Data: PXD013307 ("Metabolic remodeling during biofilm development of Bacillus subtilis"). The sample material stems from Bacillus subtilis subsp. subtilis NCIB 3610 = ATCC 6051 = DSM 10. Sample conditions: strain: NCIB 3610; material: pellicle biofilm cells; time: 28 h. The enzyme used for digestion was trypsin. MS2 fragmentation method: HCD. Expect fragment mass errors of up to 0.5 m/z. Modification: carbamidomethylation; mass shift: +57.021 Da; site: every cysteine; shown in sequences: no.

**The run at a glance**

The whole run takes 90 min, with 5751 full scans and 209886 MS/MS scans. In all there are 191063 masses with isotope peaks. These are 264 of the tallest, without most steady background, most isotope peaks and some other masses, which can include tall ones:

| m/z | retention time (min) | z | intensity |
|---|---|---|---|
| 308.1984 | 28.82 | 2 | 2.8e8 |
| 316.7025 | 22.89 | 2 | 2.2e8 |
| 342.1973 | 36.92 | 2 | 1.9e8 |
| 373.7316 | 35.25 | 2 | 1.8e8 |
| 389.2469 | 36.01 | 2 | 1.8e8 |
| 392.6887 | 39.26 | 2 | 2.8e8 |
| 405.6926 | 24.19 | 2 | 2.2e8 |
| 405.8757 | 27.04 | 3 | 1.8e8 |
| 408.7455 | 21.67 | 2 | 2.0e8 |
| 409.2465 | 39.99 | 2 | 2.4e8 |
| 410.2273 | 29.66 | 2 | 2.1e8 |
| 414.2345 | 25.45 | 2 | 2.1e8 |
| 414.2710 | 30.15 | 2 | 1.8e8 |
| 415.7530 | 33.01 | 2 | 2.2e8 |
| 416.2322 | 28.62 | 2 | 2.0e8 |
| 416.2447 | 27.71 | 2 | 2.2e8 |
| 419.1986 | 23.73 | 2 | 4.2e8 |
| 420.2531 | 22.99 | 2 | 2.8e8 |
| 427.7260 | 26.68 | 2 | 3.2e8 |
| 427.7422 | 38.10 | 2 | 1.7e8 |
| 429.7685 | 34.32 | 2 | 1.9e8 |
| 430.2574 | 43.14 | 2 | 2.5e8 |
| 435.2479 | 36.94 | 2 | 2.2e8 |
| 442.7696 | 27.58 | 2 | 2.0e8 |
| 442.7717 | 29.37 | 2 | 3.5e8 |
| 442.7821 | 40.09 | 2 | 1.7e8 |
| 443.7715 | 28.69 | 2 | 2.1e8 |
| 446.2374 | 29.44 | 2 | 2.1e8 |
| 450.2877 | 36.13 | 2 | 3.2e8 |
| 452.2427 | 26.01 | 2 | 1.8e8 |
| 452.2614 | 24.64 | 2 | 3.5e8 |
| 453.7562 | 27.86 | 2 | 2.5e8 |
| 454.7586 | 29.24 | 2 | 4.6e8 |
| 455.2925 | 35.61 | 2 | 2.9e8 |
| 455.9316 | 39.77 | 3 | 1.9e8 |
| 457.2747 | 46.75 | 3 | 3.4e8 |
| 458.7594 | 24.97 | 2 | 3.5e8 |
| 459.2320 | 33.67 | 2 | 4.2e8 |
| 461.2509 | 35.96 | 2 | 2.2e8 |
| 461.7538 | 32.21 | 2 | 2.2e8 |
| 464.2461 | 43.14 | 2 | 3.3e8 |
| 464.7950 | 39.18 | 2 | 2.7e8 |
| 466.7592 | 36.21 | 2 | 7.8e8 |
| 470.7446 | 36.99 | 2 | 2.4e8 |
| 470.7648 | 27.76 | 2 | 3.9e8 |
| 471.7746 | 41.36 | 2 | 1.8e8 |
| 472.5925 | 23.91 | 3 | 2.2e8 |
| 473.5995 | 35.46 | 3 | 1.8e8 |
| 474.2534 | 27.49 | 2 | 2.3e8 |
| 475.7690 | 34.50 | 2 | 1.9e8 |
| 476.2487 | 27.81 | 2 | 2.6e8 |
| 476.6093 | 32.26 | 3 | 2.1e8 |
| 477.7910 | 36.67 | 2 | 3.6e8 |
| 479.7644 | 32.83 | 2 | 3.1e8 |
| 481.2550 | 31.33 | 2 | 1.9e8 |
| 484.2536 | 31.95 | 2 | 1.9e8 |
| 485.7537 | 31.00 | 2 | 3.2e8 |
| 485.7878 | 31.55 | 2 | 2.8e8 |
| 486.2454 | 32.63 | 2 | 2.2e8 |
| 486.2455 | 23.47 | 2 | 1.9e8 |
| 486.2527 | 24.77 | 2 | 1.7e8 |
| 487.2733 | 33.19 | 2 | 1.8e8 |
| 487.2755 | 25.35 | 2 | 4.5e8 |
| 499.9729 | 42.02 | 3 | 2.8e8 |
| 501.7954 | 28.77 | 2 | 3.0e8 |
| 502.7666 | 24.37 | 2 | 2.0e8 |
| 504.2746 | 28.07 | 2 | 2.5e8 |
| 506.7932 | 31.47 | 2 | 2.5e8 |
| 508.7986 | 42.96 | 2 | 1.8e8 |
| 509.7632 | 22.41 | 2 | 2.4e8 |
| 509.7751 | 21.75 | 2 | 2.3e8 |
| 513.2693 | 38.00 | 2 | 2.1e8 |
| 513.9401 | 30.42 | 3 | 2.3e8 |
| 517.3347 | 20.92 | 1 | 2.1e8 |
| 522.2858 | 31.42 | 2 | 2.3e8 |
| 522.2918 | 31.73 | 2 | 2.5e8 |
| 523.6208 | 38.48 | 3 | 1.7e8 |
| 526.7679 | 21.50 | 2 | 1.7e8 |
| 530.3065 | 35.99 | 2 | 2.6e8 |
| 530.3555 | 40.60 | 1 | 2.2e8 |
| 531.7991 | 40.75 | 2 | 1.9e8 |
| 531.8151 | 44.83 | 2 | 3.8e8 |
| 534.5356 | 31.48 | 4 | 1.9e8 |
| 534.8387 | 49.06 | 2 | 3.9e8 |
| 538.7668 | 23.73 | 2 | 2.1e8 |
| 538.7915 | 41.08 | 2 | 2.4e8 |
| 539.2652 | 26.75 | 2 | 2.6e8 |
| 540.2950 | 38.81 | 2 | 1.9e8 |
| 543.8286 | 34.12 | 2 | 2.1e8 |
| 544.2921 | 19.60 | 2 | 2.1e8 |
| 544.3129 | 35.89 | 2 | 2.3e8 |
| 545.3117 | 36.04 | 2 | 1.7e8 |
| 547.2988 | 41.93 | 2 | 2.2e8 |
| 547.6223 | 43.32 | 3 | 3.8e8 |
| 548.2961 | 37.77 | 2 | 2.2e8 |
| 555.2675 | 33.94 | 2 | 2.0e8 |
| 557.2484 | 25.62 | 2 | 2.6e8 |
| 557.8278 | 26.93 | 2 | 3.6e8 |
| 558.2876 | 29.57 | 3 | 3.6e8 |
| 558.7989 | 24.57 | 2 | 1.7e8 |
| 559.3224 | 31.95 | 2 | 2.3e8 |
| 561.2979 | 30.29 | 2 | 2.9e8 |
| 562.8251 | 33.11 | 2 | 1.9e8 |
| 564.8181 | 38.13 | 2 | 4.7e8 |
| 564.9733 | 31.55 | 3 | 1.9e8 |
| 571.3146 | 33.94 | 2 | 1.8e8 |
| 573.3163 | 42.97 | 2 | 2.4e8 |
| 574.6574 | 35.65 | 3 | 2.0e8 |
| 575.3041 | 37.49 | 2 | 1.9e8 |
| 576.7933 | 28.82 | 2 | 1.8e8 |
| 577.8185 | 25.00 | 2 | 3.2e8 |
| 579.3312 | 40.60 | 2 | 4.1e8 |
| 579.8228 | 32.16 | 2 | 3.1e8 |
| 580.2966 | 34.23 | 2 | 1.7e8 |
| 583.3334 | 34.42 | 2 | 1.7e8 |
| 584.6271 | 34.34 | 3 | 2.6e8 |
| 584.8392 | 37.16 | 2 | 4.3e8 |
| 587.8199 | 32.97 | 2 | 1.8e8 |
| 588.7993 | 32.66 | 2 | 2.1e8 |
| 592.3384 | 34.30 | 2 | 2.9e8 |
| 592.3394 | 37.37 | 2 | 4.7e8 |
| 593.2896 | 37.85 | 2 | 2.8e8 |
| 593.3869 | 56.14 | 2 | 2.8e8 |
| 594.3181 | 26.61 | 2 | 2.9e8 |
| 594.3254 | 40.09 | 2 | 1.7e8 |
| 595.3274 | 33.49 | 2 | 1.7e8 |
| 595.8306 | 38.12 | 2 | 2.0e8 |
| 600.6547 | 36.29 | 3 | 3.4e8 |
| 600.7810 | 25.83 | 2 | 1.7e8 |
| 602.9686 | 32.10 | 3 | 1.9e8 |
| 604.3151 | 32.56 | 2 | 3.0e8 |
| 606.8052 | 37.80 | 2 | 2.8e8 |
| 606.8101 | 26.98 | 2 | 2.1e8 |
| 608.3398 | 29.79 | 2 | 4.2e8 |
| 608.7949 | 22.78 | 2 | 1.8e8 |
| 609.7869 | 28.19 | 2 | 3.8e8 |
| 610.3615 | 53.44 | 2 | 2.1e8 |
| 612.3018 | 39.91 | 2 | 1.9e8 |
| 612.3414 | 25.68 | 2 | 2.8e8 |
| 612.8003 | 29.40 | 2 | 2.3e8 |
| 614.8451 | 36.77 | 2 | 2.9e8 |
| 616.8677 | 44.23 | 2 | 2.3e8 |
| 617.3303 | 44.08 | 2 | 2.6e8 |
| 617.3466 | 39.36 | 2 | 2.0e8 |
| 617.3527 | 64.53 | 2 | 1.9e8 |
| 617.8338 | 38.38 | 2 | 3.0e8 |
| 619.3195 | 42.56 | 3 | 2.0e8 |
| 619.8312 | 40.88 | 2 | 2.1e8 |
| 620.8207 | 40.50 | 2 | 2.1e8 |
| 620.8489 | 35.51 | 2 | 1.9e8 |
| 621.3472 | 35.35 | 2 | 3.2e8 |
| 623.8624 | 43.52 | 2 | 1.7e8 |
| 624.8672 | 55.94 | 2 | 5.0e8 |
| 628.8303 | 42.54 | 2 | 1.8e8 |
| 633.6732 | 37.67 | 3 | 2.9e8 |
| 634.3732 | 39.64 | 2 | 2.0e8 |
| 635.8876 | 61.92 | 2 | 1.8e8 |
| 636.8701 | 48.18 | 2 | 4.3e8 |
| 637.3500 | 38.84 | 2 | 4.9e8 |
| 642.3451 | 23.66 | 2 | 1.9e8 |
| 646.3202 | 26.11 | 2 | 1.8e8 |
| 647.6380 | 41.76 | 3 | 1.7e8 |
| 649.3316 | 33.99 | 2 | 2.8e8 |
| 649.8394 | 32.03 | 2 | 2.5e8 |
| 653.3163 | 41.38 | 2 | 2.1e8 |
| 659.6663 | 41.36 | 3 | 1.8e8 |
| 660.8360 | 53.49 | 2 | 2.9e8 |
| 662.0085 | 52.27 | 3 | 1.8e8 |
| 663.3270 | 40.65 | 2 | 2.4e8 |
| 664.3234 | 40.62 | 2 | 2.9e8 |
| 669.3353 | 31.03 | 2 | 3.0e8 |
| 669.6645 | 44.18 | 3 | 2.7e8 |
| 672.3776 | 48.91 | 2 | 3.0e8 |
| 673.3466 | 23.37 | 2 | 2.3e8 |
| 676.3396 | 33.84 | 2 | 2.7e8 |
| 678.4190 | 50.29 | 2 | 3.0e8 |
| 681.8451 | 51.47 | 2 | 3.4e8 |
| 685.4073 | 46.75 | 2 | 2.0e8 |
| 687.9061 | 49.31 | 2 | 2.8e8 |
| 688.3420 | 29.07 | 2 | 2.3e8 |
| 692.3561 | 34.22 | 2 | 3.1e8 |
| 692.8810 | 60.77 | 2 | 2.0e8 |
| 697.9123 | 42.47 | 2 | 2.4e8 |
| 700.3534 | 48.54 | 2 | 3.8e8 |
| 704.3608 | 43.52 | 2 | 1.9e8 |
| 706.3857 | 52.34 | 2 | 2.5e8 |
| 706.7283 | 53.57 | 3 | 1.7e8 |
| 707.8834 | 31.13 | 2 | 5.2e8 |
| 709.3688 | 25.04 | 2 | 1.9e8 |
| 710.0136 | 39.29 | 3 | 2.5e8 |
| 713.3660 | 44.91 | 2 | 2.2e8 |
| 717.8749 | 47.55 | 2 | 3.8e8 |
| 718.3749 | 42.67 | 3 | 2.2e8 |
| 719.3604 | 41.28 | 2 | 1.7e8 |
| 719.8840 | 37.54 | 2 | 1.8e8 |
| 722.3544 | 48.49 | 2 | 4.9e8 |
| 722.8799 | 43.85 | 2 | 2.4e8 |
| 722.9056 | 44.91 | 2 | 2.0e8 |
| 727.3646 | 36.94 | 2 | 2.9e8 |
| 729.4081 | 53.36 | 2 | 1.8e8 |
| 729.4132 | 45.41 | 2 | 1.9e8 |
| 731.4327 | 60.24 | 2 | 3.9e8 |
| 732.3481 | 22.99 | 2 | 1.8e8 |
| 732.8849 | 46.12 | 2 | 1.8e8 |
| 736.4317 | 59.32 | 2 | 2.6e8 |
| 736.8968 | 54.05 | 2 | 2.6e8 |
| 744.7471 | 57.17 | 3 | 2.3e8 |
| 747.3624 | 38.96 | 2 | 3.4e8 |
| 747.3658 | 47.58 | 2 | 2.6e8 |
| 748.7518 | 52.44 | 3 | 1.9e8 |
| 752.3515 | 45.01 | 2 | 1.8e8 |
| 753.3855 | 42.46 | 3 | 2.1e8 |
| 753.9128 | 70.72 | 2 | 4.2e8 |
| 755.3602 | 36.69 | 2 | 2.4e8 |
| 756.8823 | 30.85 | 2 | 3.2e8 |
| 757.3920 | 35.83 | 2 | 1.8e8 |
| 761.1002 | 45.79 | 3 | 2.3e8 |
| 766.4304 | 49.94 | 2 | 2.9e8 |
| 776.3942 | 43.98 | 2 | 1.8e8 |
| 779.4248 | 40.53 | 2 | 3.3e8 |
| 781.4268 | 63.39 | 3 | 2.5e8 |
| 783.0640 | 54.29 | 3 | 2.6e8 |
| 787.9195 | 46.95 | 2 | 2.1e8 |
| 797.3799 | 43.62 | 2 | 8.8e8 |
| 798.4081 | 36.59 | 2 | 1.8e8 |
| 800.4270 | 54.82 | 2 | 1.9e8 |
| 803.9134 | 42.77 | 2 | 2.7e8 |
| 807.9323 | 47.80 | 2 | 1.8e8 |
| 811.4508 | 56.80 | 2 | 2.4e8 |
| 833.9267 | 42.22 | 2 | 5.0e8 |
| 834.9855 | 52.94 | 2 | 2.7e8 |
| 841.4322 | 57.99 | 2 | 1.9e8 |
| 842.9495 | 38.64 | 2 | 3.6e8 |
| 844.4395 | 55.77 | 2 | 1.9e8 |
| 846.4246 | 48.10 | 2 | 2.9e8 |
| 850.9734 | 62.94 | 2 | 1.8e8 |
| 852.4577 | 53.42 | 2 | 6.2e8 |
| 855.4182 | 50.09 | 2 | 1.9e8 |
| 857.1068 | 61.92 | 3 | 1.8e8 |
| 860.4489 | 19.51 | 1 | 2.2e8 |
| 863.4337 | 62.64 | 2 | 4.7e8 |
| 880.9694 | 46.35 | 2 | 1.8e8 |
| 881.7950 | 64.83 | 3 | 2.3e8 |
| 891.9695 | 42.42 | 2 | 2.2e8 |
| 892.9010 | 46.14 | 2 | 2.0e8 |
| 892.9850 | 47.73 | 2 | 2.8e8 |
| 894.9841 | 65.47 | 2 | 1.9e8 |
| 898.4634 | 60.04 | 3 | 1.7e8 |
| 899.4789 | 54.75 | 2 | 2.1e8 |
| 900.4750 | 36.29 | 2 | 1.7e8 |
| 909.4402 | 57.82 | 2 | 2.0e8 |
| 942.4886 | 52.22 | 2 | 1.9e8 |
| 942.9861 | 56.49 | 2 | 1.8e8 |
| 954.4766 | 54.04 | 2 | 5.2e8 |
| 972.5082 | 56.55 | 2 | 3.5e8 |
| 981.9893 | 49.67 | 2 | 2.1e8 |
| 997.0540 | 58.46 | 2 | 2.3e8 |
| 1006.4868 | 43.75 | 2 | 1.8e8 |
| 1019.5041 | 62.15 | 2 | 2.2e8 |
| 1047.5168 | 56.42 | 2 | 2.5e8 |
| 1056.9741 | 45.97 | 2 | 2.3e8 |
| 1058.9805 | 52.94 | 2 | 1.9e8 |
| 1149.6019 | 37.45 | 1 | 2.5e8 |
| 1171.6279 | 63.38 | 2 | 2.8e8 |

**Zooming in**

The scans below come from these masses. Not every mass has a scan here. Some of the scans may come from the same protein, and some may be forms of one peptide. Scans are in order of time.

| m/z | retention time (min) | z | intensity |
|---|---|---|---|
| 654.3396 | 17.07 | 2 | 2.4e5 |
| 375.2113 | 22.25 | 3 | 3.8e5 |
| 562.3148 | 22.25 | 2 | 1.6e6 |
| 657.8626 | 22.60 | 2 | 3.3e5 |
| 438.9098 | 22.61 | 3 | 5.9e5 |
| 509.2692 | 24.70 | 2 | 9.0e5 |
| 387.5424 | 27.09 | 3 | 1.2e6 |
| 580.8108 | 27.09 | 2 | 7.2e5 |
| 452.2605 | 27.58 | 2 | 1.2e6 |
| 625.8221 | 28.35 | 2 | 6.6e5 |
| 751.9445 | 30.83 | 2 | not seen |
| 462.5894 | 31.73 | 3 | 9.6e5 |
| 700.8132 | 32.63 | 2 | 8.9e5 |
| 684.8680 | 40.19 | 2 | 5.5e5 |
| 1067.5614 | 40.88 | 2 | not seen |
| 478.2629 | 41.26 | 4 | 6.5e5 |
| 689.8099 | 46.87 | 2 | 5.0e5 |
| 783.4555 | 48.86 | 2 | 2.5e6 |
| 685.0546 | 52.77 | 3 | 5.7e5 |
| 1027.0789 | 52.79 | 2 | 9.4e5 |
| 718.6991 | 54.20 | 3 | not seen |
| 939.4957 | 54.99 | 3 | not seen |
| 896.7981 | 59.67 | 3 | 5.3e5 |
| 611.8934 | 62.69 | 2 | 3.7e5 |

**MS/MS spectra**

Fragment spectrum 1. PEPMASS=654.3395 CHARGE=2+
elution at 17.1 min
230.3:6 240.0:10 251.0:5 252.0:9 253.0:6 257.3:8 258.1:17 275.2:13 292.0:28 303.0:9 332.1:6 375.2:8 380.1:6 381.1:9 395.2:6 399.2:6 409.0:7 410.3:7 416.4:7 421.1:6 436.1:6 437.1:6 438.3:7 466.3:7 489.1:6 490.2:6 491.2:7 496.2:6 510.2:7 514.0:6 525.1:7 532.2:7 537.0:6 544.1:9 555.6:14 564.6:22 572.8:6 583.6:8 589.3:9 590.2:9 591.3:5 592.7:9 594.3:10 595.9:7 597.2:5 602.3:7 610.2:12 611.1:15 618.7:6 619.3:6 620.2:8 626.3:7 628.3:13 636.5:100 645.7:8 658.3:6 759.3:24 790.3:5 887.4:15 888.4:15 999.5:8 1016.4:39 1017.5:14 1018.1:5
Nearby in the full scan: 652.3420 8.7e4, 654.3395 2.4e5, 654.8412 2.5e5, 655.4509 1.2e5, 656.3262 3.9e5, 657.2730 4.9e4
Candidates:
* YQEQTNQLRK - very high, 99%
Labelled peaks: y2+ (303.0), y4+ (544.1), y5+ (658.3), y6+ (759.3), y6++ (380.1), y7+ (887.4), y8+ (1016.4), b2+ (292.0), b3+ (421.1), y3-NH3+ (399.2), y8-NH3+ (999.5), b4-NH3+ (532.2), y8+ iso1 (1017.5)

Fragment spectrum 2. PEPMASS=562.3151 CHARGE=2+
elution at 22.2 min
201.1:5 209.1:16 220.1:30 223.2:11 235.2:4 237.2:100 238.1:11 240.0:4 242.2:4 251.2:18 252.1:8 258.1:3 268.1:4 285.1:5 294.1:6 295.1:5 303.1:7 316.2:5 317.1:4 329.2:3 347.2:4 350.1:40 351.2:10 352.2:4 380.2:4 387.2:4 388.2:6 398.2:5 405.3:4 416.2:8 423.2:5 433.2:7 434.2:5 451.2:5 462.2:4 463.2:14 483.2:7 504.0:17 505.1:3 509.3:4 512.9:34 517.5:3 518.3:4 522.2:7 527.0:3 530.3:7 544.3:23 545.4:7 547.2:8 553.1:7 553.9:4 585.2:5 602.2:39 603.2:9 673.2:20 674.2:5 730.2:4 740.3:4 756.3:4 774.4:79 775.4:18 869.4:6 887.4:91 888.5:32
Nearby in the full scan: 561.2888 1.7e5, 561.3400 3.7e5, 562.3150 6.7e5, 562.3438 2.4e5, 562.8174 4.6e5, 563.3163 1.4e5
Candidates:
* VHLTAPATASR - very high, 99%
Labelled peaks: y6+ (602.2), y7+ (673.2), y8+ (774.4), y9+ (887.4), y10++ (512.9), b2+ (237.2), b3+ (350.1), b4+ (451.2), b5+ (522.2), y3-NH3+ (316.2), y4-H2O+ (416.2), y6-NH3+ (585.2), y8-H2O+ (756.3), y9-H2O+ (869.4), b4-H2O+ (433.2), a2+ (209.1), a4+ (423.2), b3+ iso1 (351.2), y6+ iso1 (603.2), y7+ iso1 (674.2), y8+ iso1 (775.4), y9+ iso1 (888.5)

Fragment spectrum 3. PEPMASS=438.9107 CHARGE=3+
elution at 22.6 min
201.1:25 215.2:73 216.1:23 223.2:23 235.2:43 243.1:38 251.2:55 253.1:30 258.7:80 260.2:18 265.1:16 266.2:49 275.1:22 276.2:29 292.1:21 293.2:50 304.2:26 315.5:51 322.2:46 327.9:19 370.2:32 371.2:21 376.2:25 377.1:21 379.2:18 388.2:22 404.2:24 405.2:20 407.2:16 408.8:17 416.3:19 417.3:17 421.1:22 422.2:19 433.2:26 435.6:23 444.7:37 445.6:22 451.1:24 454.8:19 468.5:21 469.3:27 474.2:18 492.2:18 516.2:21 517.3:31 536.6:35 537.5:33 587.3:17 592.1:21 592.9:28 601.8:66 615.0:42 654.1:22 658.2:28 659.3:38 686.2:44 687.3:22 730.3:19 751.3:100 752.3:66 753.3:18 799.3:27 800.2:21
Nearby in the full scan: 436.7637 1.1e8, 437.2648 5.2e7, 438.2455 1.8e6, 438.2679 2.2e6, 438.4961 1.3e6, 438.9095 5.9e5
Candidates:
* LEALHPHEQLK - very high, 99%
Labelled peaks: y2+ (260.2), y3+ (388.2), y4+ (517.3), y5++ (327.9), y6+ (751.3), y6++ (376.2), y6+++ (251.2), y7++ (444.7), y9++ (536.6), y10++ (601.8), b2+ (243.1), y3-H2O+ (370.2), a2+ (215.2), p-H2O+++ (433.2)

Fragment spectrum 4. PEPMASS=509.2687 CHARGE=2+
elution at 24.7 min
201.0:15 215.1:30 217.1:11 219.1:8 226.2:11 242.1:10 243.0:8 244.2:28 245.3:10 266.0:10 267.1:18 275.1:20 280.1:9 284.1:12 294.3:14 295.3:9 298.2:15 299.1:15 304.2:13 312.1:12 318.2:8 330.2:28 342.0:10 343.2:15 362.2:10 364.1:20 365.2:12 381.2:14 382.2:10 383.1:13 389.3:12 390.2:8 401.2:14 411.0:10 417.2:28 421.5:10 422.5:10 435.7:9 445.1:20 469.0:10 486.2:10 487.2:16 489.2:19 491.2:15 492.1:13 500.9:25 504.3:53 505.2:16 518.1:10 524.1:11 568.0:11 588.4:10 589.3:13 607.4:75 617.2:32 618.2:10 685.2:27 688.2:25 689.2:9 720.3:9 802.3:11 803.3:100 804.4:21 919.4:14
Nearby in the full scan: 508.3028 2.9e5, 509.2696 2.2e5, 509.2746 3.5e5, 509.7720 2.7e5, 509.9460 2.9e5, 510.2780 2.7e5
Candidates:
* TLDALSGGQR - very high, 99%
Labelled peaks: y4+ (417.2), y5+ (504.3), y6+ (617.2), y7+ (688.2), y8+ (803.3), b2+ (215.1), b3+ (330.2), b4+ (401.2), b3-H2O+ (312.1), b4-H2O+ (383.1), y5+ iso1 (505.2), y6+ iso1 (618.2), y7+ iso1 (689.2), y8+ iso1 (804.4)

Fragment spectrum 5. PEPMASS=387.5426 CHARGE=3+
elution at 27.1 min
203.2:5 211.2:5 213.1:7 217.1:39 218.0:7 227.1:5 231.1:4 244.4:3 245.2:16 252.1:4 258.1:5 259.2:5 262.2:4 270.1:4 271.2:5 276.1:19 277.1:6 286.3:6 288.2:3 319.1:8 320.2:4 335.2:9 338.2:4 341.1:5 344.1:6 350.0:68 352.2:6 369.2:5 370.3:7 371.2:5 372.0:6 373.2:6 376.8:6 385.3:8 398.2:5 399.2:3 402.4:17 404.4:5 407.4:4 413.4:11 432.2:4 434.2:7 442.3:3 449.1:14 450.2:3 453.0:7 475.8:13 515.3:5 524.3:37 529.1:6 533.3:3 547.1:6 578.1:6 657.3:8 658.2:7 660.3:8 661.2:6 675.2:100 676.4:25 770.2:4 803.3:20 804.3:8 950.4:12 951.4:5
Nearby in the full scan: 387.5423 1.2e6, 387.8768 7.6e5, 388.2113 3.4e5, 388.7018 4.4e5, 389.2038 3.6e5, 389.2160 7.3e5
Candidates:
* LPFKPENGMK - very high, 99%
Labelled peaks: y3+ (335.2), y4+ (449.1), y5+ (578.1), y6+ (675.2), y6++ (338.2), y7+ (803.3), y7++ (402.4), y8+ (950.4), y8++ (475.8), y9++ (524.3), y9+++ (350.0), b2+ (211.2), b7++ (413.4), y4+ iso1 (450.2), y6+ iso1 (676.4), y7+ iso1 (804.3), y8+ iso1 (951.4)

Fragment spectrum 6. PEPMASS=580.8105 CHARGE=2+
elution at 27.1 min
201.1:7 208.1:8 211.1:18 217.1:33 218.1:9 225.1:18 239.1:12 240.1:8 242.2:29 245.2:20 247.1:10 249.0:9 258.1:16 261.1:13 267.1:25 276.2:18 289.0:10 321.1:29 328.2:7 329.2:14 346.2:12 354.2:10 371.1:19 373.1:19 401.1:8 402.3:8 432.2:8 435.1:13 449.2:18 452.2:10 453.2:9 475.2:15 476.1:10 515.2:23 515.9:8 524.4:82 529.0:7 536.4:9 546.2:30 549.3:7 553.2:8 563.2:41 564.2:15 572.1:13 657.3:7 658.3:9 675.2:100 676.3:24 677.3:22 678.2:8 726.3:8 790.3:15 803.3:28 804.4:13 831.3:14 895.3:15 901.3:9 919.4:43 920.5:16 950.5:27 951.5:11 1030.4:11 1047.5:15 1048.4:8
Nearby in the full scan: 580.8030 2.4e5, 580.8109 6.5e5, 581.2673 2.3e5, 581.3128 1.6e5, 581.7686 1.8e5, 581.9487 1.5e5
Same neutral mass as scan 5, in a different charge state and at about the same time. The peaks in common include that scan's b2+, y4+, y6+, y7+, y8+ and y9++.
Candidates:
* LPFKPENGMK - very high, 99%
Labelled peaks: y4+ (449.2), y6+ (675.2), y7+ (803.3), y8+ (950.5), y9+ (1047.5), y9++ (524.4), b2+ (211.1), y2-NH3+ (261.1), y4-NH3+ (432.2), y6-H2O+ (657.3), y9-NH3+ (1030.4), y6+ iso1 (676.3), y7+ iso1 (804.4), y8+ iso1 (951.5), y9+ iso1 (1048.4)

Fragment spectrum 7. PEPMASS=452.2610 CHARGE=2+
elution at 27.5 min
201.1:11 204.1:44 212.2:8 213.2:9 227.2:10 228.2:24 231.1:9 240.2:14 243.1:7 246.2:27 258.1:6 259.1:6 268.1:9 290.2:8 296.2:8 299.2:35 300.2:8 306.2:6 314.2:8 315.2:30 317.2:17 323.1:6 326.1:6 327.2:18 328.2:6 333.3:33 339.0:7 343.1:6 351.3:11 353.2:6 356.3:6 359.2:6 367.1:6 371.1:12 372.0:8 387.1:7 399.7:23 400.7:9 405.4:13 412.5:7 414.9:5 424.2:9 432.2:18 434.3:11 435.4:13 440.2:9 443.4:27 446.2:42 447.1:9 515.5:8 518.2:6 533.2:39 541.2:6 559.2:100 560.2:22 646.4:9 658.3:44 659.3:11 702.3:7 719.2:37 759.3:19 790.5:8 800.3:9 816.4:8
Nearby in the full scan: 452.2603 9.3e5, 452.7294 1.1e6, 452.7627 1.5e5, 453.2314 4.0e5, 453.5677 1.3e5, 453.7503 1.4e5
Candidates:
* SGTVLLEGK - very high, 99%
Labelled peaks: y2+ (204.1), y3+ (333.3), y4+ (446.2), y5+ (559.2), y6+ (658.3), y7+ (759.3), y8+ (816.4), b3+ (246.2), y5-H2O+ (541.2), b3-H2O+ (228.2), b4-H2O+ (327.2), b5-H2O+ (440.2), p-H2O++ (443.4), y4+ iso1 (447.1), y5+ iso1 (560.2), y6+ iso1 (659.3)

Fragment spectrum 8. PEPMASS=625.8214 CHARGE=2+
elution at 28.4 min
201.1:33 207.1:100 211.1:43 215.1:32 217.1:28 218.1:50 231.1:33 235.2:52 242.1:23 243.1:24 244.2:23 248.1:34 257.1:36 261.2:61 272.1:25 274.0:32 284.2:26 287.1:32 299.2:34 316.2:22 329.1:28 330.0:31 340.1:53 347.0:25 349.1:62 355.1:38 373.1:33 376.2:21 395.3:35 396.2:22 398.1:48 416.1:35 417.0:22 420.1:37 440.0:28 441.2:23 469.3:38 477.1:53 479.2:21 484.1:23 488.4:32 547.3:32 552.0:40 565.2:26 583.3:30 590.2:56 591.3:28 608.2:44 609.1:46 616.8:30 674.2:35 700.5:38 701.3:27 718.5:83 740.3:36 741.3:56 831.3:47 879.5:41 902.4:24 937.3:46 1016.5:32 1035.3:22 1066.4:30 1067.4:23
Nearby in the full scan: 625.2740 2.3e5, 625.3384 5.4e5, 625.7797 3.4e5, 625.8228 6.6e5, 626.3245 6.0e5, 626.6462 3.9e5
Candidates:
* YANAIQITDNK - very high, 99%
Labelled peaks: y2+ (261.2), y3+ (376.2), y4+ (477.1), y5+ (590.2), y6+ (718.5), y7+ (831.3), y8+ (902.4), y9+ (1016.5), b2+ (235.2), b3+ (349.1), b4+ (420.1), y2-H2O+ (243.1), b2-H2O+ (217.1), a2+ (207.1), p-H2O++ (616.8), y5+ iso1 (591.3)

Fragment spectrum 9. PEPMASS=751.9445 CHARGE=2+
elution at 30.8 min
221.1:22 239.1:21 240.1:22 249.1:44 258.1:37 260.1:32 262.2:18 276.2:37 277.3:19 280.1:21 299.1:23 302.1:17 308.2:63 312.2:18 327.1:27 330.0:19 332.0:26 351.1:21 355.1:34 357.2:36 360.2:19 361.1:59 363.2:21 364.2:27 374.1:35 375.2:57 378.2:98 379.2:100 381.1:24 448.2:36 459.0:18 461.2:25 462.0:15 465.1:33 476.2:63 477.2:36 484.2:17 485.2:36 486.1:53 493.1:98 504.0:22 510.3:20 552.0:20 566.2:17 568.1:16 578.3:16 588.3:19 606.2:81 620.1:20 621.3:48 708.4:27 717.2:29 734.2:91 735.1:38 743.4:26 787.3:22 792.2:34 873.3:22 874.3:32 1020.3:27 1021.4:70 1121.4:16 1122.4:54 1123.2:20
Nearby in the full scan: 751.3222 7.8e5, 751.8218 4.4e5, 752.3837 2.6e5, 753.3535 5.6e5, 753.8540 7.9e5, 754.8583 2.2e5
Candidates: no peptide assigned

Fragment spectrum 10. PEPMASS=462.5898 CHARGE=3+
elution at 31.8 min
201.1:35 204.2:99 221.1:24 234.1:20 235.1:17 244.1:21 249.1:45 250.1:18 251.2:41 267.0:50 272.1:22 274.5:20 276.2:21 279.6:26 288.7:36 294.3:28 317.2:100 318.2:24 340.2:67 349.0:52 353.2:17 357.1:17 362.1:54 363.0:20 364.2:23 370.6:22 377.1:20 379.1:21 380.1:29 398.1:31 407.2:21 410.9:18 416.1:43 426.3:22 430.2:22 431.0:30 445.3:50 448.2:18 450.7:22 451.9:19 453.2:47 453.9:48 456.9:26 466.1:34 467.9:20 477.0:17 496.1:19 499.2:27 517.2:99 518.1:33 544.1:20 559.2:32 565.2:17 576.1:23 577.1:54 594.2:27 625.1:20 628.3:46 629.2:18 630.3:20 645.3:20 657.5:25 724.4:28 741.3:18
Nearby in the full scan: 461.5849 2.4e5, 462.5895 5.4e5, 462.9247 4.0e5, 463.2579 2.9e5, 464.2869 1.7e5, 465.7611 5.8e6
Candidates:
* QLHSQFQTVLGK - very high, 99%
Labelled peaks: y3+ (317.2), y4+ (416.1), y5+ (517.2), y6+ (645.3), b3+ (379.1), b4+ (466.1), b5+ (594.2), b6+ (741.3), y5-H2O+ (499.2), b5-H2O+ (576.1), b3-NH3+ or b6-H2O++ (362.1), y5+ iso1 (518.1)

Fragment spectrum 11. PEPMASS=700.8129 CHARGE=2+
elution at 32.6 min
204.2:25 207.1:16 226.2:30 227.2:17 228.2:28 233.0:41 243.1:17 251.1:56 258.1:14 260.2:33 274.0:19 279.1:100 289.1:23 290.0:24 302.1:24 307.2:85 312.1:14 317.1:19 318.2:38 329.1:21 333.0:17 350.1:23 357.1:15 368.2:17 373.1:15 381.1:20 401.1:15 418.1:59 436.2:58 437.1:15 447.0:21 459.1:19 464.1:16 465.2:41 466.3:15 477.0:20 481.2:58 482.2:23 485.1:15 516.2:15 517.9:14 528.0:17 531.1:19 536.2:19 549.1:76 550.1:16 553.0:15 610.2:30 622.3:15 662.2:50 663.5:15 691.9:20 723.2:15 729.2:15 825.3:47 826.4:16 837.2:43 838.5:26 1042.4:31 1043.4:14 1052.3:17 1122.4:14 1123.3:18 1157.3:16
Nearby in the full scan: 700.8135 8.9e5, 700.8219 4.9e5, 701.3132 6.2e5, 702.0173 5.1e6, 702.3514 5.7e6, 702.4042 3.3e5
Candidates:
* VSGDGCYLLECK - moderate, 80%
* something else - very low, 20%
Labelled peaks: y2+ (307.2), y3+ (436.2), y4+ (549.1), y5+ (662.2), y6+ (825.3), y8+ (1042.4), y9+ (1157.3), y2-H2O+ (289.1), y2-NH3+ (290.0), y4-H2O+ (531.1), p-H2O++ (691.9), y3+ iso1 (437.1), y4+ iso1 (550.1), y6+ iso1 (826.4), y8+ iso1 (1043.4)

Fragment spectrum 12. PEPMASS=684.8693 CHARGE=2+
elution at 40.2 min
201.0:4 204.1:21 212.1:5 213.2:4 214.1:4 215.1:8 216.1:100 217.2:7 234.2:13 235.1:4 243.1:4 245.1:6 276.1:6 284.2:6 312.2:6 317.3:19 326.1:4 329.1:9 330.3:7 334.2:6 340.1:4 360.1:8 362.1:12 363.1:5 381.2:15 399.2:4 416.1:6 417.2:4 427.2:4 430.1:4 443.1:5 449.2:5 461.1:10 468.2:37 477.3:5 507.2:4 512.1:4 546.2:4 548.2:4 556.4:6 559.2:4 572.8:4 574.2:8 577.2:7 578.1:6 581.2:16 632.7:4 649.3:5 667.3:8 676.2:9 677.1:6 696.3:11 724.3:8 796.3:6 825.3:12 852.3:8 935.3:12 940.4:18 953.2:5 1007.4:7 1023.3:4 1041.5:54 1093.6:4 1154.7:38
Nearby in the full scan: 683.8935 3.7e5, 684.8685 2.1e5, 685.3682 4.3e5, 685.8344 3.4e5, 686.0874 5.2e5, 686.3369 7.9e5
Relative to scan 10, this peptide measures about 17.02 Da lighter. The peaks in common include that scan's y3+ and y4+. Shifted by that mass: scan 10's b3+ to 362.1, b4+ to 449.2, b5+ to 577.2, b6+ to 724.3.
Candidates:
* (pyro)-QLHSQFQTVLGK - very high, 99%
Labelled peaks: y2+ (204.1), y3+ (317.3), y4+ (416.1), y8++ (461.1), y9+ (1007.4), y10++ (572.8), b3+ (362.1), b4+ (449.2), b5+ (577.2), b6+ (724.3), b7+ (852.3), y4-NH3+ (399.2), b5-H2O+ (559.2), b8-H2O+ (935.3), b8-H2O++ (468.2), a3+ (334.2), a6+ (696.3)

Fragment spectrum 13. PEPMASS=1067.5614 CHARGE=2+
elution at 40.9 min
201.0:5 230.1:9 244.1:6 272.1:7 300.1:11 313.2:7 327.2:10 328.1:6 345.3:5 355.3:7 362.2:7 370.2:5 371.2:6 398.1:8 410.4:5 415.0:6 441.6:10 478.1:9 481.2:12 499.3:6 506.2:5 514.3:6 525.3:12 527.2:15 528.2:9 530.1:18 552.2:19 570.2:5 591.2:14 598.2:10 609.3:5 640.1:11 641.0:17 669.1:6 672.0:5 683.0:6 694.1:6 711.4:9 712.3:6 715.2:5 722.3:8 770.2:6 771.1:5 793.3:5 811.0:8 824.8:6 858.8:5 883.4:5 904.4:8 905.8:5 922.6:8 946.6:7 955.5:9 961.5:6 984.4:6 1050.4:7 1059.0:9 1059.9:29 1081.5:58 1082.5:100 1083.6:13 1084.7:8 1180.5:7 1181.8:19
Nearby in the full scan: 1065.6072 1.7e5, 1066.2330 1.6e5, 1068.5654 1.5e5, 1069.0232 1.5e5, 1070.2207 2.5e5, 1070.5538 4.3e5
Candidates:
* AATPTGAAEIAVPHTTDLIER - very high, 99%
Labelled peaks: y4+ (530.1), y8+ (984.4), y9+ (1081.5), y10+ (1180.5), b3+ (244.1), b6+ (499.3), b7+ (570.2), b8+ (641.0), b9+ (770.2), b10+ (883.4), b6-H2O+ (481.2), b7-H2O+ (552.2), a4+ (313.2)

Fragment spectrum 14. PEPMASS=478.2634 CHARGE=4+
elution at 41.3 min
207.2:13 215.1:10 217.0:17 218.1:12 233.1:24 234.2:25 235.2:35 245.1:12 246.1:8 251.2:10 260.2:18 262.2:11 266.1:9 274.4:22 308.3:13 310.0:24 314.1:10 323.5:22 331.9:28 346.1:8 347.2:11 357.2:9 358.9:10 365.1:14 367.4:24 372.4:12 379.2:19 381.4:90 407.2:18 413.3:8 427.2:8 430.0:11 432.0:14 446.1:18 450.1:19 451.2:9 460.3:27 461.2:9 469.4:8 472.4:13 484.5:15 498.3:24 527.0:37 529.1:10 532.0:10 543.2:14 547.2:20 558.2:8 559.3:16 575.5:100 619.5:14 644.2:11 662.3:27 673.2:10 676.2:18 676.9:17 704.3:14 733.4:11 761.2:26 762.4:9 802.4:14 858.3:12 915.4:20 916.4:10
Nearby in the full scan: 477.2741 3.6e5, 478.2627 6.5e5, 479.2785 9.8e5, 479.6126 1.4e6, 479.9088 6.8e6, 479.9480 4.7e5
Candidates:
* RKFDVDPHLENIWIK - very high, 99%
Labelled peaks: y2+ (260.2), y3+ (446.1), y4+ (559.3), y6+ (802.4), y7+ (915.4), y8++ (527.0), y9++ (575.5), b4+ (547.2), b6+ (761.2), b6++ (381.4), b7+ (858.3), b8++ (498.3), b10++ (619.5), b10+++ (413.3), b11++ (676.2), b4-H2O+ (529.1), b6+ iso1 (762.4), y7+ iso1 (916.4)

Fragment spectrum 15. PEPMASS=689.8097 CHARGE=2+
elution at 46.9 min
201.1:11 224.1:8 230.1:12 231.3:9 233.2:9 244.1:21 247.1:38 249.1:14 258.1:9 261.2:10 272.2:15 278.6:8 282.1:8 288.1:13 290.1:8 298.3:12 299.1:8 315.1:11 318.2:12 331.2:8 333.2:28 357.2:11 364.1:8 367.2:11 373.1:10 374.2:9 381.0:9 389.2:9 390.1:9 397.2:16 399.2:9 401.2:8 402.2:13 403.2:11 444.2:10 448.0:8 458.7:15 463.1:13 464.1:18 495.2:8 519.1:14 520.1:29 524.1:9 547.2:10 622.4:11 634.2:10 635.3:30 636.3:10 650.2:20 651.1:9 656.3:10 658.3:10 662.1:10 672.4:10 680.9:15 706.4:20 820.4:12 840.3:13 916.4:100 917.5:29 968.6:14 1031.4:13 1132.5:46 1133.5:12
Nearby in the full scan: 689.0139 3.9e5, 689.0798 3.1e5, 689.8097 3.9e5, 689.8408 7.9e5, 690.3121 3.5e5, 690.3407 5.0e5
Candidates:
* EADQDGIWMWK - very high, 99%
Labelled peaks: y2+ (333.2), y3+ (464.1), y4+ (650.2), y6+ (820.4), b2+ (201.1), b4+ (444.2), y2-H2O+ (315.1), a3+ (288.1), p-H2O++ (680.9), y4+ iso1 (651.1)

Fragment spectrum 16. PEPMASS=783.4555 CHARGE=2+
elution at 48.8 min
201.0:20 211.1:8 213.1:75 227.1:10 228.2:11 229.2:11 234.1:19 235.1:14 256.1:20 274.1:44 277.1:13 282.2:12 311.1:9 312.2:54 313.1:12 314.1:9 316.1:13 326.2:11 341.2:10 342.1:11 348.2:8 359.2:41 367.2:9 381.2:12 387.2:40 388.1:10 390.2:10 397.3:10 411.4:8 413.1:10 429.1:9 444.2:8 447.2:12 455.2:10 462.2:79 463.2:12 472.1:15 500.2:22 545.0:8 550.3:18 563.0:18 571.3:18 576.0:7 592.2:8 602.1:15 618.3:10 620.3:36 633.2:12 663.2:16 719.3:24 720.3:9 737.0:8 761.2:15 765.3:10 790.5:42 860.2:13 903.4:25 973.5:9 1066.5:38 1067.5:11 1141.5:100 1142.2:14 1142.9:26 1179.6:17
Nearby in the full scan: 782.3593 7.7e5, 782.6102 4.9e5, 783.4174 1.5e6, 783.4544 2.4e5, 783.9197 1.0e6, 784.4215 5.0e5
Candidates:
* VIVLPALVQGENASR - very high, 99%
Labelled peaks: y4+ (447.2), y5+ (576.0), y6+ (633.2), y7+ (761.2), y7++ (381.2), y8+ (860.2), y9+ (973.5), y11+ (1141.5), y11++ (571.3), b2+ (213.1), b3+ (312.2), y3-NH3+ (316.1), y4-H2O+ (429.1), a4+ (397.3)

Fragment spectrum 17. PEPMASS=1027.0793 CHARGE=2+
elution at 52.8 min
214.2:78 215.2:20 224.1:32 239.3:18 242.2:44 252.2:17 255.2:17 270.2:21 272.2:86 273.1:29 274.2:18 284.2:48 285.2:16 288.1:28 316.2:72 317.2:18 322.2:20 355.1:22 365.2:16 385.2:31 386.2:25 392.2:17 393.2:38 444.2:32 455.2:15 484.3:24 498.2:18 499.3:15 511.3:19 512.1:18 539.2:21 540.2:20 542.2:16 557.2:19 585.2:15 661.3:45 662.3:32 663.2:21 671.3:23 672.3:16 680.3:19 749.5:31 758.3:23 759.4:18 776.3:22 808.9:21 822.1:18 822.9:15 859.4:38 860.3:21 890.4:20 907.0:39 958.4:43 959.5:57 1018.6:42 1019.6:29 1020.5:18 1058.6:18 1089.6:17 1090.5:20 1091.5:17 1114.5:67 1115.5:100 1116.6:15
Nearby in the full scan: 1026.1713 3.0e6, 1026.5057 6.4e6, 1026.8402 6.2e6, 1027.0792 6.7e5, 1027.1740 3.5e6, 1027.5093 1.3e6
Candidates:
* QIPAFPATIGVVTSPTGAAVR - high, 90%
Labelled peaks: y2+ (274.2), y7+ (671.3), y8+ (758.3), y9+ (859.4), y10+ (958.4), y12+ (1114.5), b2+ (242.2), b5+ (557.2), y5-H2O+ (455.2), b2-H2O+ (224.1), b3-NH3+ (322.2), b4-H2O+ (392.2), b4-NH3+ (393.2), b5-H2O+ (539.2), a2+ (214.2), y9+ iso1 (860.3)

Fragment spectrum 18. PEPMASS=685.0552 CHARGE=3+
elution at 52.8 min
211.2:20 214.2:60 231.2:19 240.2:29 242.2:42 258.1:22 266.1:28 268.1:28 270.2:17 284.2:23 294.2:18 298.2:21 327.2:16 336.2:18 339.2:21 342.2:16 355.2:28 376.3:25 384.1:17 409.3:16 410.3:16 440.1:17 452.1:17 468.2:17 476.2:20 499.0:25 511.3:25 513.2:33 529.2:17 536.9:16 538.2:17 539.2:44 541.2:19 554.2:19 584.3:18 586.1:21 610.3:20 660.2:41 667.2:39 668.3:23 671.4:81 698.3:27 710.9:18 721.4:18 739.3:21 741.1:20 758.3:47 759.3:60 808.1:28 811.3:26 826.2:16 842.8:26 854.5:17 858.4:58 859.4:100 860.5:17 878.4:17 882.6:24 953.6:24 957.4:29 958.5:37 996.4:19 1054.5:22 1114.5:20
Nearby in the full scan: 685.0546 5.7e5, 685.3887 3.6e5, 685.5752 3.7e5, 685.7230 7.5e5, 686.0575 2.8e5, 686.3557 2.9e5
Same neutral mass as scan 17, in a different charge state and at about the same time. Recurring here: that scan's b2+, y7+, y8+, y9+, y10+ and y12+.
Candidates:
* QIPAFPATIGVVTSPTGAAVR - very high, 99%
Labelled peaks: y7+ (671.4), y7++ (336.2), y8+ (758.3), y9+ (859.4), y10+ (958.5), y12+ (1114.5), y18++ (858.4), b2+ (242.2), b3+ (339.2), b10++ (499.0), y3-H2O+ (327.2), a2+ (214.2), b11-H2O++ or b5-H2O+ (539.2), y9+ iso1 (860.5)

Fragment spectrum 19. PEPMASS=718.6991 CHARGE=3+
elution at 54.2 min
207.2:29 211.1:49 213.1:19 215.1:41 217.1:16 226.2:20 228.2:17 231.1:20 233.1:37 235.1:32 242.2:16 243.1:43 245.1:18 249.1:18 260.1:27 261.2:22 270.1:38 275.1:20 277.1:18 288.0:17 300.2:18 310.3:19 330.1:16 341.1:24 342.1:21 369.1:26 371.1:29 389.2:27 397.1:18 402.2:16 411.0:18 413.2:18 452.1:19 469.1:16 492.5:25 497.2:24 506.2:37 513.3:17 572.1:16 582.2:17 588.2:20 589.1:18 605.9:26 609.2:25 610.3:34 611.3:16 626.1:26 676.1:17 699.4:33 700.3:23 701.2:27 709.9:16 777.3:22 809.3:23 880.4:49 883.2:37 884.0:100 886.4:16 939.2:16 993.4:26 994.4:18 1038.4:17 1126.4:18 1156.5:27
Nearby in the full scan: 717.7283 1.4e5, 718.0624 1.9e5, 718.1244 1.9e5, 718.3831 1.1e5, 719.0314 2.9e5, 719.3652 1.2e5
Candidates:
* EMQPDGVGALYLAYEELKK - very high, 99%
Labelled peaks: y2+ (275.1), y6+ (809.3), y7+ (880.4), y8+ (993.4), y8++ (497.2), y9+ (1156.5), y12++ (699.4), y14++ (777.3), y16++ (883.2), b3+ (389.2), b4-NH3+ (469.1), a2+ (233.1), b3-H2O+ or y3-NH3+ (371.1), y8+ iso1 (994.4)

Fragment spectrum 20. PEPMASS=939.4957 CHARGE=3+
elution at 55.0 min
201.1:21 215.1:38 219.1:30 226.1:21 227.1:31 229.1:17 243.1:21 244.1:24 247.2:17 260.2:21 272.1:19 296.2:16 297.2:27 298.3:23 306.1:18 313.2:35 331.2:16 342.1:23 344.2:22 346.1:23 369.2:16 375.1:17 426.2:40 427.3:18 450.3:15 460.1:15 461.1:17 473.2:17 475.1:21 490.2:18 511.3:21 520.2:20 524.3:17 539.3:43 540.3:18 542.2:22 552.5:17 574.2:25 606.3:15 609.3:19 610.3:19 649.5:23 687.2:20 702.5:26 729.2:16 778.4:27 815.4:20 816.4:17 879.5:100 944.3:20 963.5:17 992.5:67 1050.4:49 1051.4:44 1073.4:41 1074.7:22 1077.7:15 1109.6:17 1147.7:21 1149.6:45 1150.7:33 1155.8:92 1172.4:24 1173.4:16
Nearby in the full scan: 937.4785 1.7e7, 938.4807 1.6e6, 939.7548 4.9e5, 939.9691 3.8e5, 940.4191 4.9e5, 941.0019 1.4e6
Candidates:
* KLAILPQSPQAPEGLTVEELCYFGR - very high, 99%
Labelled peaks: y4+ (542.2), y6+ (815.4), y7+ (944.3), y8+ (1073.4), y9+ (1172.4), b3+ (313.2), b4+ (426.2), b5+ (539.3), b11+ (1147.7), b19-H2O++ (992.5), a5+ (511.3), b5+ iso1 (540.3), y9+ iso1 (1173.4)

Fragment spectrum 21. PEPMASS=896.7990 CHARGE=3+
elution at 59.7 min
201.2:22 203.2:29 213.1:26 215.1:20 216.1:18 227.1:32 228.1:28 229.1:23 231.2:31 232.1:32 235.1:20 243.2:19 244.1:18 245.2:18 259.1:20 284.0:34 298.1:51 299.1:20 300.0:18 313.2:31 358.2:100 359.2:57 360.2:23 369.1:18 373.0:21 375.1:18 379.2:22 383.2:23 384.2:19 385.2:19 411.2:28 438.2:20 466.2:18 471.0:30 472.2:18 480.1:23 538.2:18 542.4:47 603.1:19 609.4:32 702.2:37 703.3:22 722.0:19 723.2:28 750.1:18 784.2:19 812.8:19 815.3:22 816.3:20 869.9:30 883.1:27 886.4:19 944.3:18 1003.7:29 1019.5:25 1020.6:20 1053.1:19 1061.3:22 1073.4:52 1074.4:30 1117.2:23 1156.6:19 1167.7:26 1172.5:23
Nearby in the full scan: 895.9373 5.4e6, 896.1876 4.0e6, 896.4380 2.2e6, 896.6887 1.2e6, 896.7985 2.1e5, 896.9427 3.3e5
Relative to scan 20, the neutral mass is about 128.09 Da lighter. Recurring here: scan 20's y4+, y6+, y7+, y8+ and y9+. Moved by the same mass: that scan's b4+ to 298.1 (b3+ here), b5+ to 411.2 (b4+ here), b11+ to 1019.5 (b10+ here).
Candidates:
* LAILPQSPQAPEGLTVEELCYFGR - very high, 99%
Labelled peaks: y2+ (232.1), y3+ (379.2), y4+ (542.4), y5+ (702.2), y6+ (815.3), y7+ (944.3), y8+ (1073.4), y9+ (1172.5), b3+ (298.1), b4+ (411.2), b7+ (723.2), b10+ (1019.5), a4+ (383.2), y5+ iso1 (703.3), b10+ iso1 (1020.6), y8+ iso1 (1074.4)

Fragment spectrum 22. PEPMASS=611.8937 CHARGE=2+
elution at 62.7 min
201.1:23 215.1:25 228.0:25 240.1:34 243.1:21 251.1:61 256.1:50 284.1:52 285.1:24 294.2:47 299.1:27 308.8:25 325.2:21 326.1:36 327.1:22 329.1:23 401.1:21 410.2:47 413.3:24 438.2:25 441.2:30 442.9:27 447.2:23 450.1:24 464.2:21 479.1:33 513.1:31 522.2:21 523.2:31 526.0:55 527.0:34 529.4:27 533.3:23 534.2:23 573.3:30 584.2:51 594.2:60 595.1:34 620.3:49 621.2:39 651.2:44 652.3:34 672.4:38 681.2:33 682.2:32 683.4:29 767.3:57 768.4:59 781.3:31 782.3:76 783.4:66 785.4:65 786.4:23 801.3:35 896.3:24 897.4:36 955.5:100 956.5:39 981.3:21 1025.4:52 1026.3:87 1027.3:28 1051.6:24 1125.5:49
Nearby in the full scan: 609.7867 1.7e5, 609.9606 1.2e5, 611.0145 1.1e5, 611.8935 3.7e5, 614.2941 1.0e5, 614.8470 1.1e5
Candidates: no peptide assigned

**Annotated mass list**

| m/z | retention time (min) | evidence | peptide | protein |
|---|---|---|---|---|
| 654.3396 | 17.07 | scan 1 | YQEQTNQLRK | xseA |
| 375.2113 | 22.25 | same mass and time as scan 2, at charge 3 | VHLTAPATASR | lrpA |
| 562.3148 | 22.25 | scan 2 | VHLTAPATASR | lrpA |
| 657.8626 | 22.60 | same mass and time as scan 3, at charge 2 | LEALHPHEQLK | xseA |
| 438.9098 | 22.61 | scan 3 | LEALHPHEQLK | xseA |
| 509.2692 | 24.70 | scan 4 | TLDALSGGQR | yfmF |
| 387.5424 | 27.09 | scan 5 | LPFKPENGMK | xseA |
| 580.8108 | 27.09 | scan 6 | LPFKPENGMK | xseA |
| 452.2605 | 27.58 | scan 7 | SGTVLLEGK | yfmF |
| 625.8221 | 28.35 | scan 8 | YANAIQITDNK | ywoF |
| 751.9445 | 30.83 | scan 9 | unknown | - |
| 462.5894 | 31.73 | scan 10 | QLHSQFQTVLGK | xseA |
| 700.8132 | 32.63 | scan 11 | VSGDGCYLLECK (uncertain) | lrpA, if the peptide is right |
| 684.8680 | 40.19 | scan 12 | (pyro)-QLHSQFQTVLGK | xseA |
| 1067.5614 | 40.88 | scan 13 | AATPTGAAEIAVPHTTDLIER | xseA |
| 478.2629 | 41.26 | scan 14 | RKFDVDPHLENIWIK | xseA |
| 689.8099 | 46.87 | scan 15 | EADQDGIWMWK | ywoF |
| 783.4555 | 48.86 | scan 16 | VIVLPALVQGENASR | xseA |
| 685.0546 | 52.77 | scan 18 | QIPAFPATIGVVTSPTGAAVR | xseA |
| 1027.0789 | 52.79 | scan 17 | QIPAFPATIGVVTSPTGAAVR | xseA |
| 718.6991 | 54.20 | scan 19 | EMQPDGVGALYLAYEELKK | xseA |
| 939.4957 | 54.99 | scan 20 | KLAILPQSPQAPEGLTVEELCYFGR | yfmF |
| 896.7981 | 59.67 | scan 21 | LAILPQSPQAPEGLTVEELCYFGR | yfmF |
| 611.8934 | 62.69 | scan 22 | unknown | - |

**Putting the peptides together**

- Scans 1, 3, 5, 6, 10, 12, 13, 14, 16, 17, 18 and 19: 9 peptides of Exodeoxyribonuclease 7 large subunit (xseA, P54521). These scans cover residues 18-32, 69-78, 100-118, 133-153, 168-182, 252-272, 347-357, 363-372 and 380-391 of its 448 residues.
- Scans 4, 7, 20 and 21: 4 peptides of Fe(3+)-citrate import ATP-binding protein YfmF (yfmF, O34510). These scans cover residues 57-65, 78-102 and 136-145 of its 266 residues.
- Scans 8 and 15: 2 peptides of Uncharacterized protein YwoF (ywoF, P94576). These scans cover residues 311-321 and 410-420 of its 468 residues.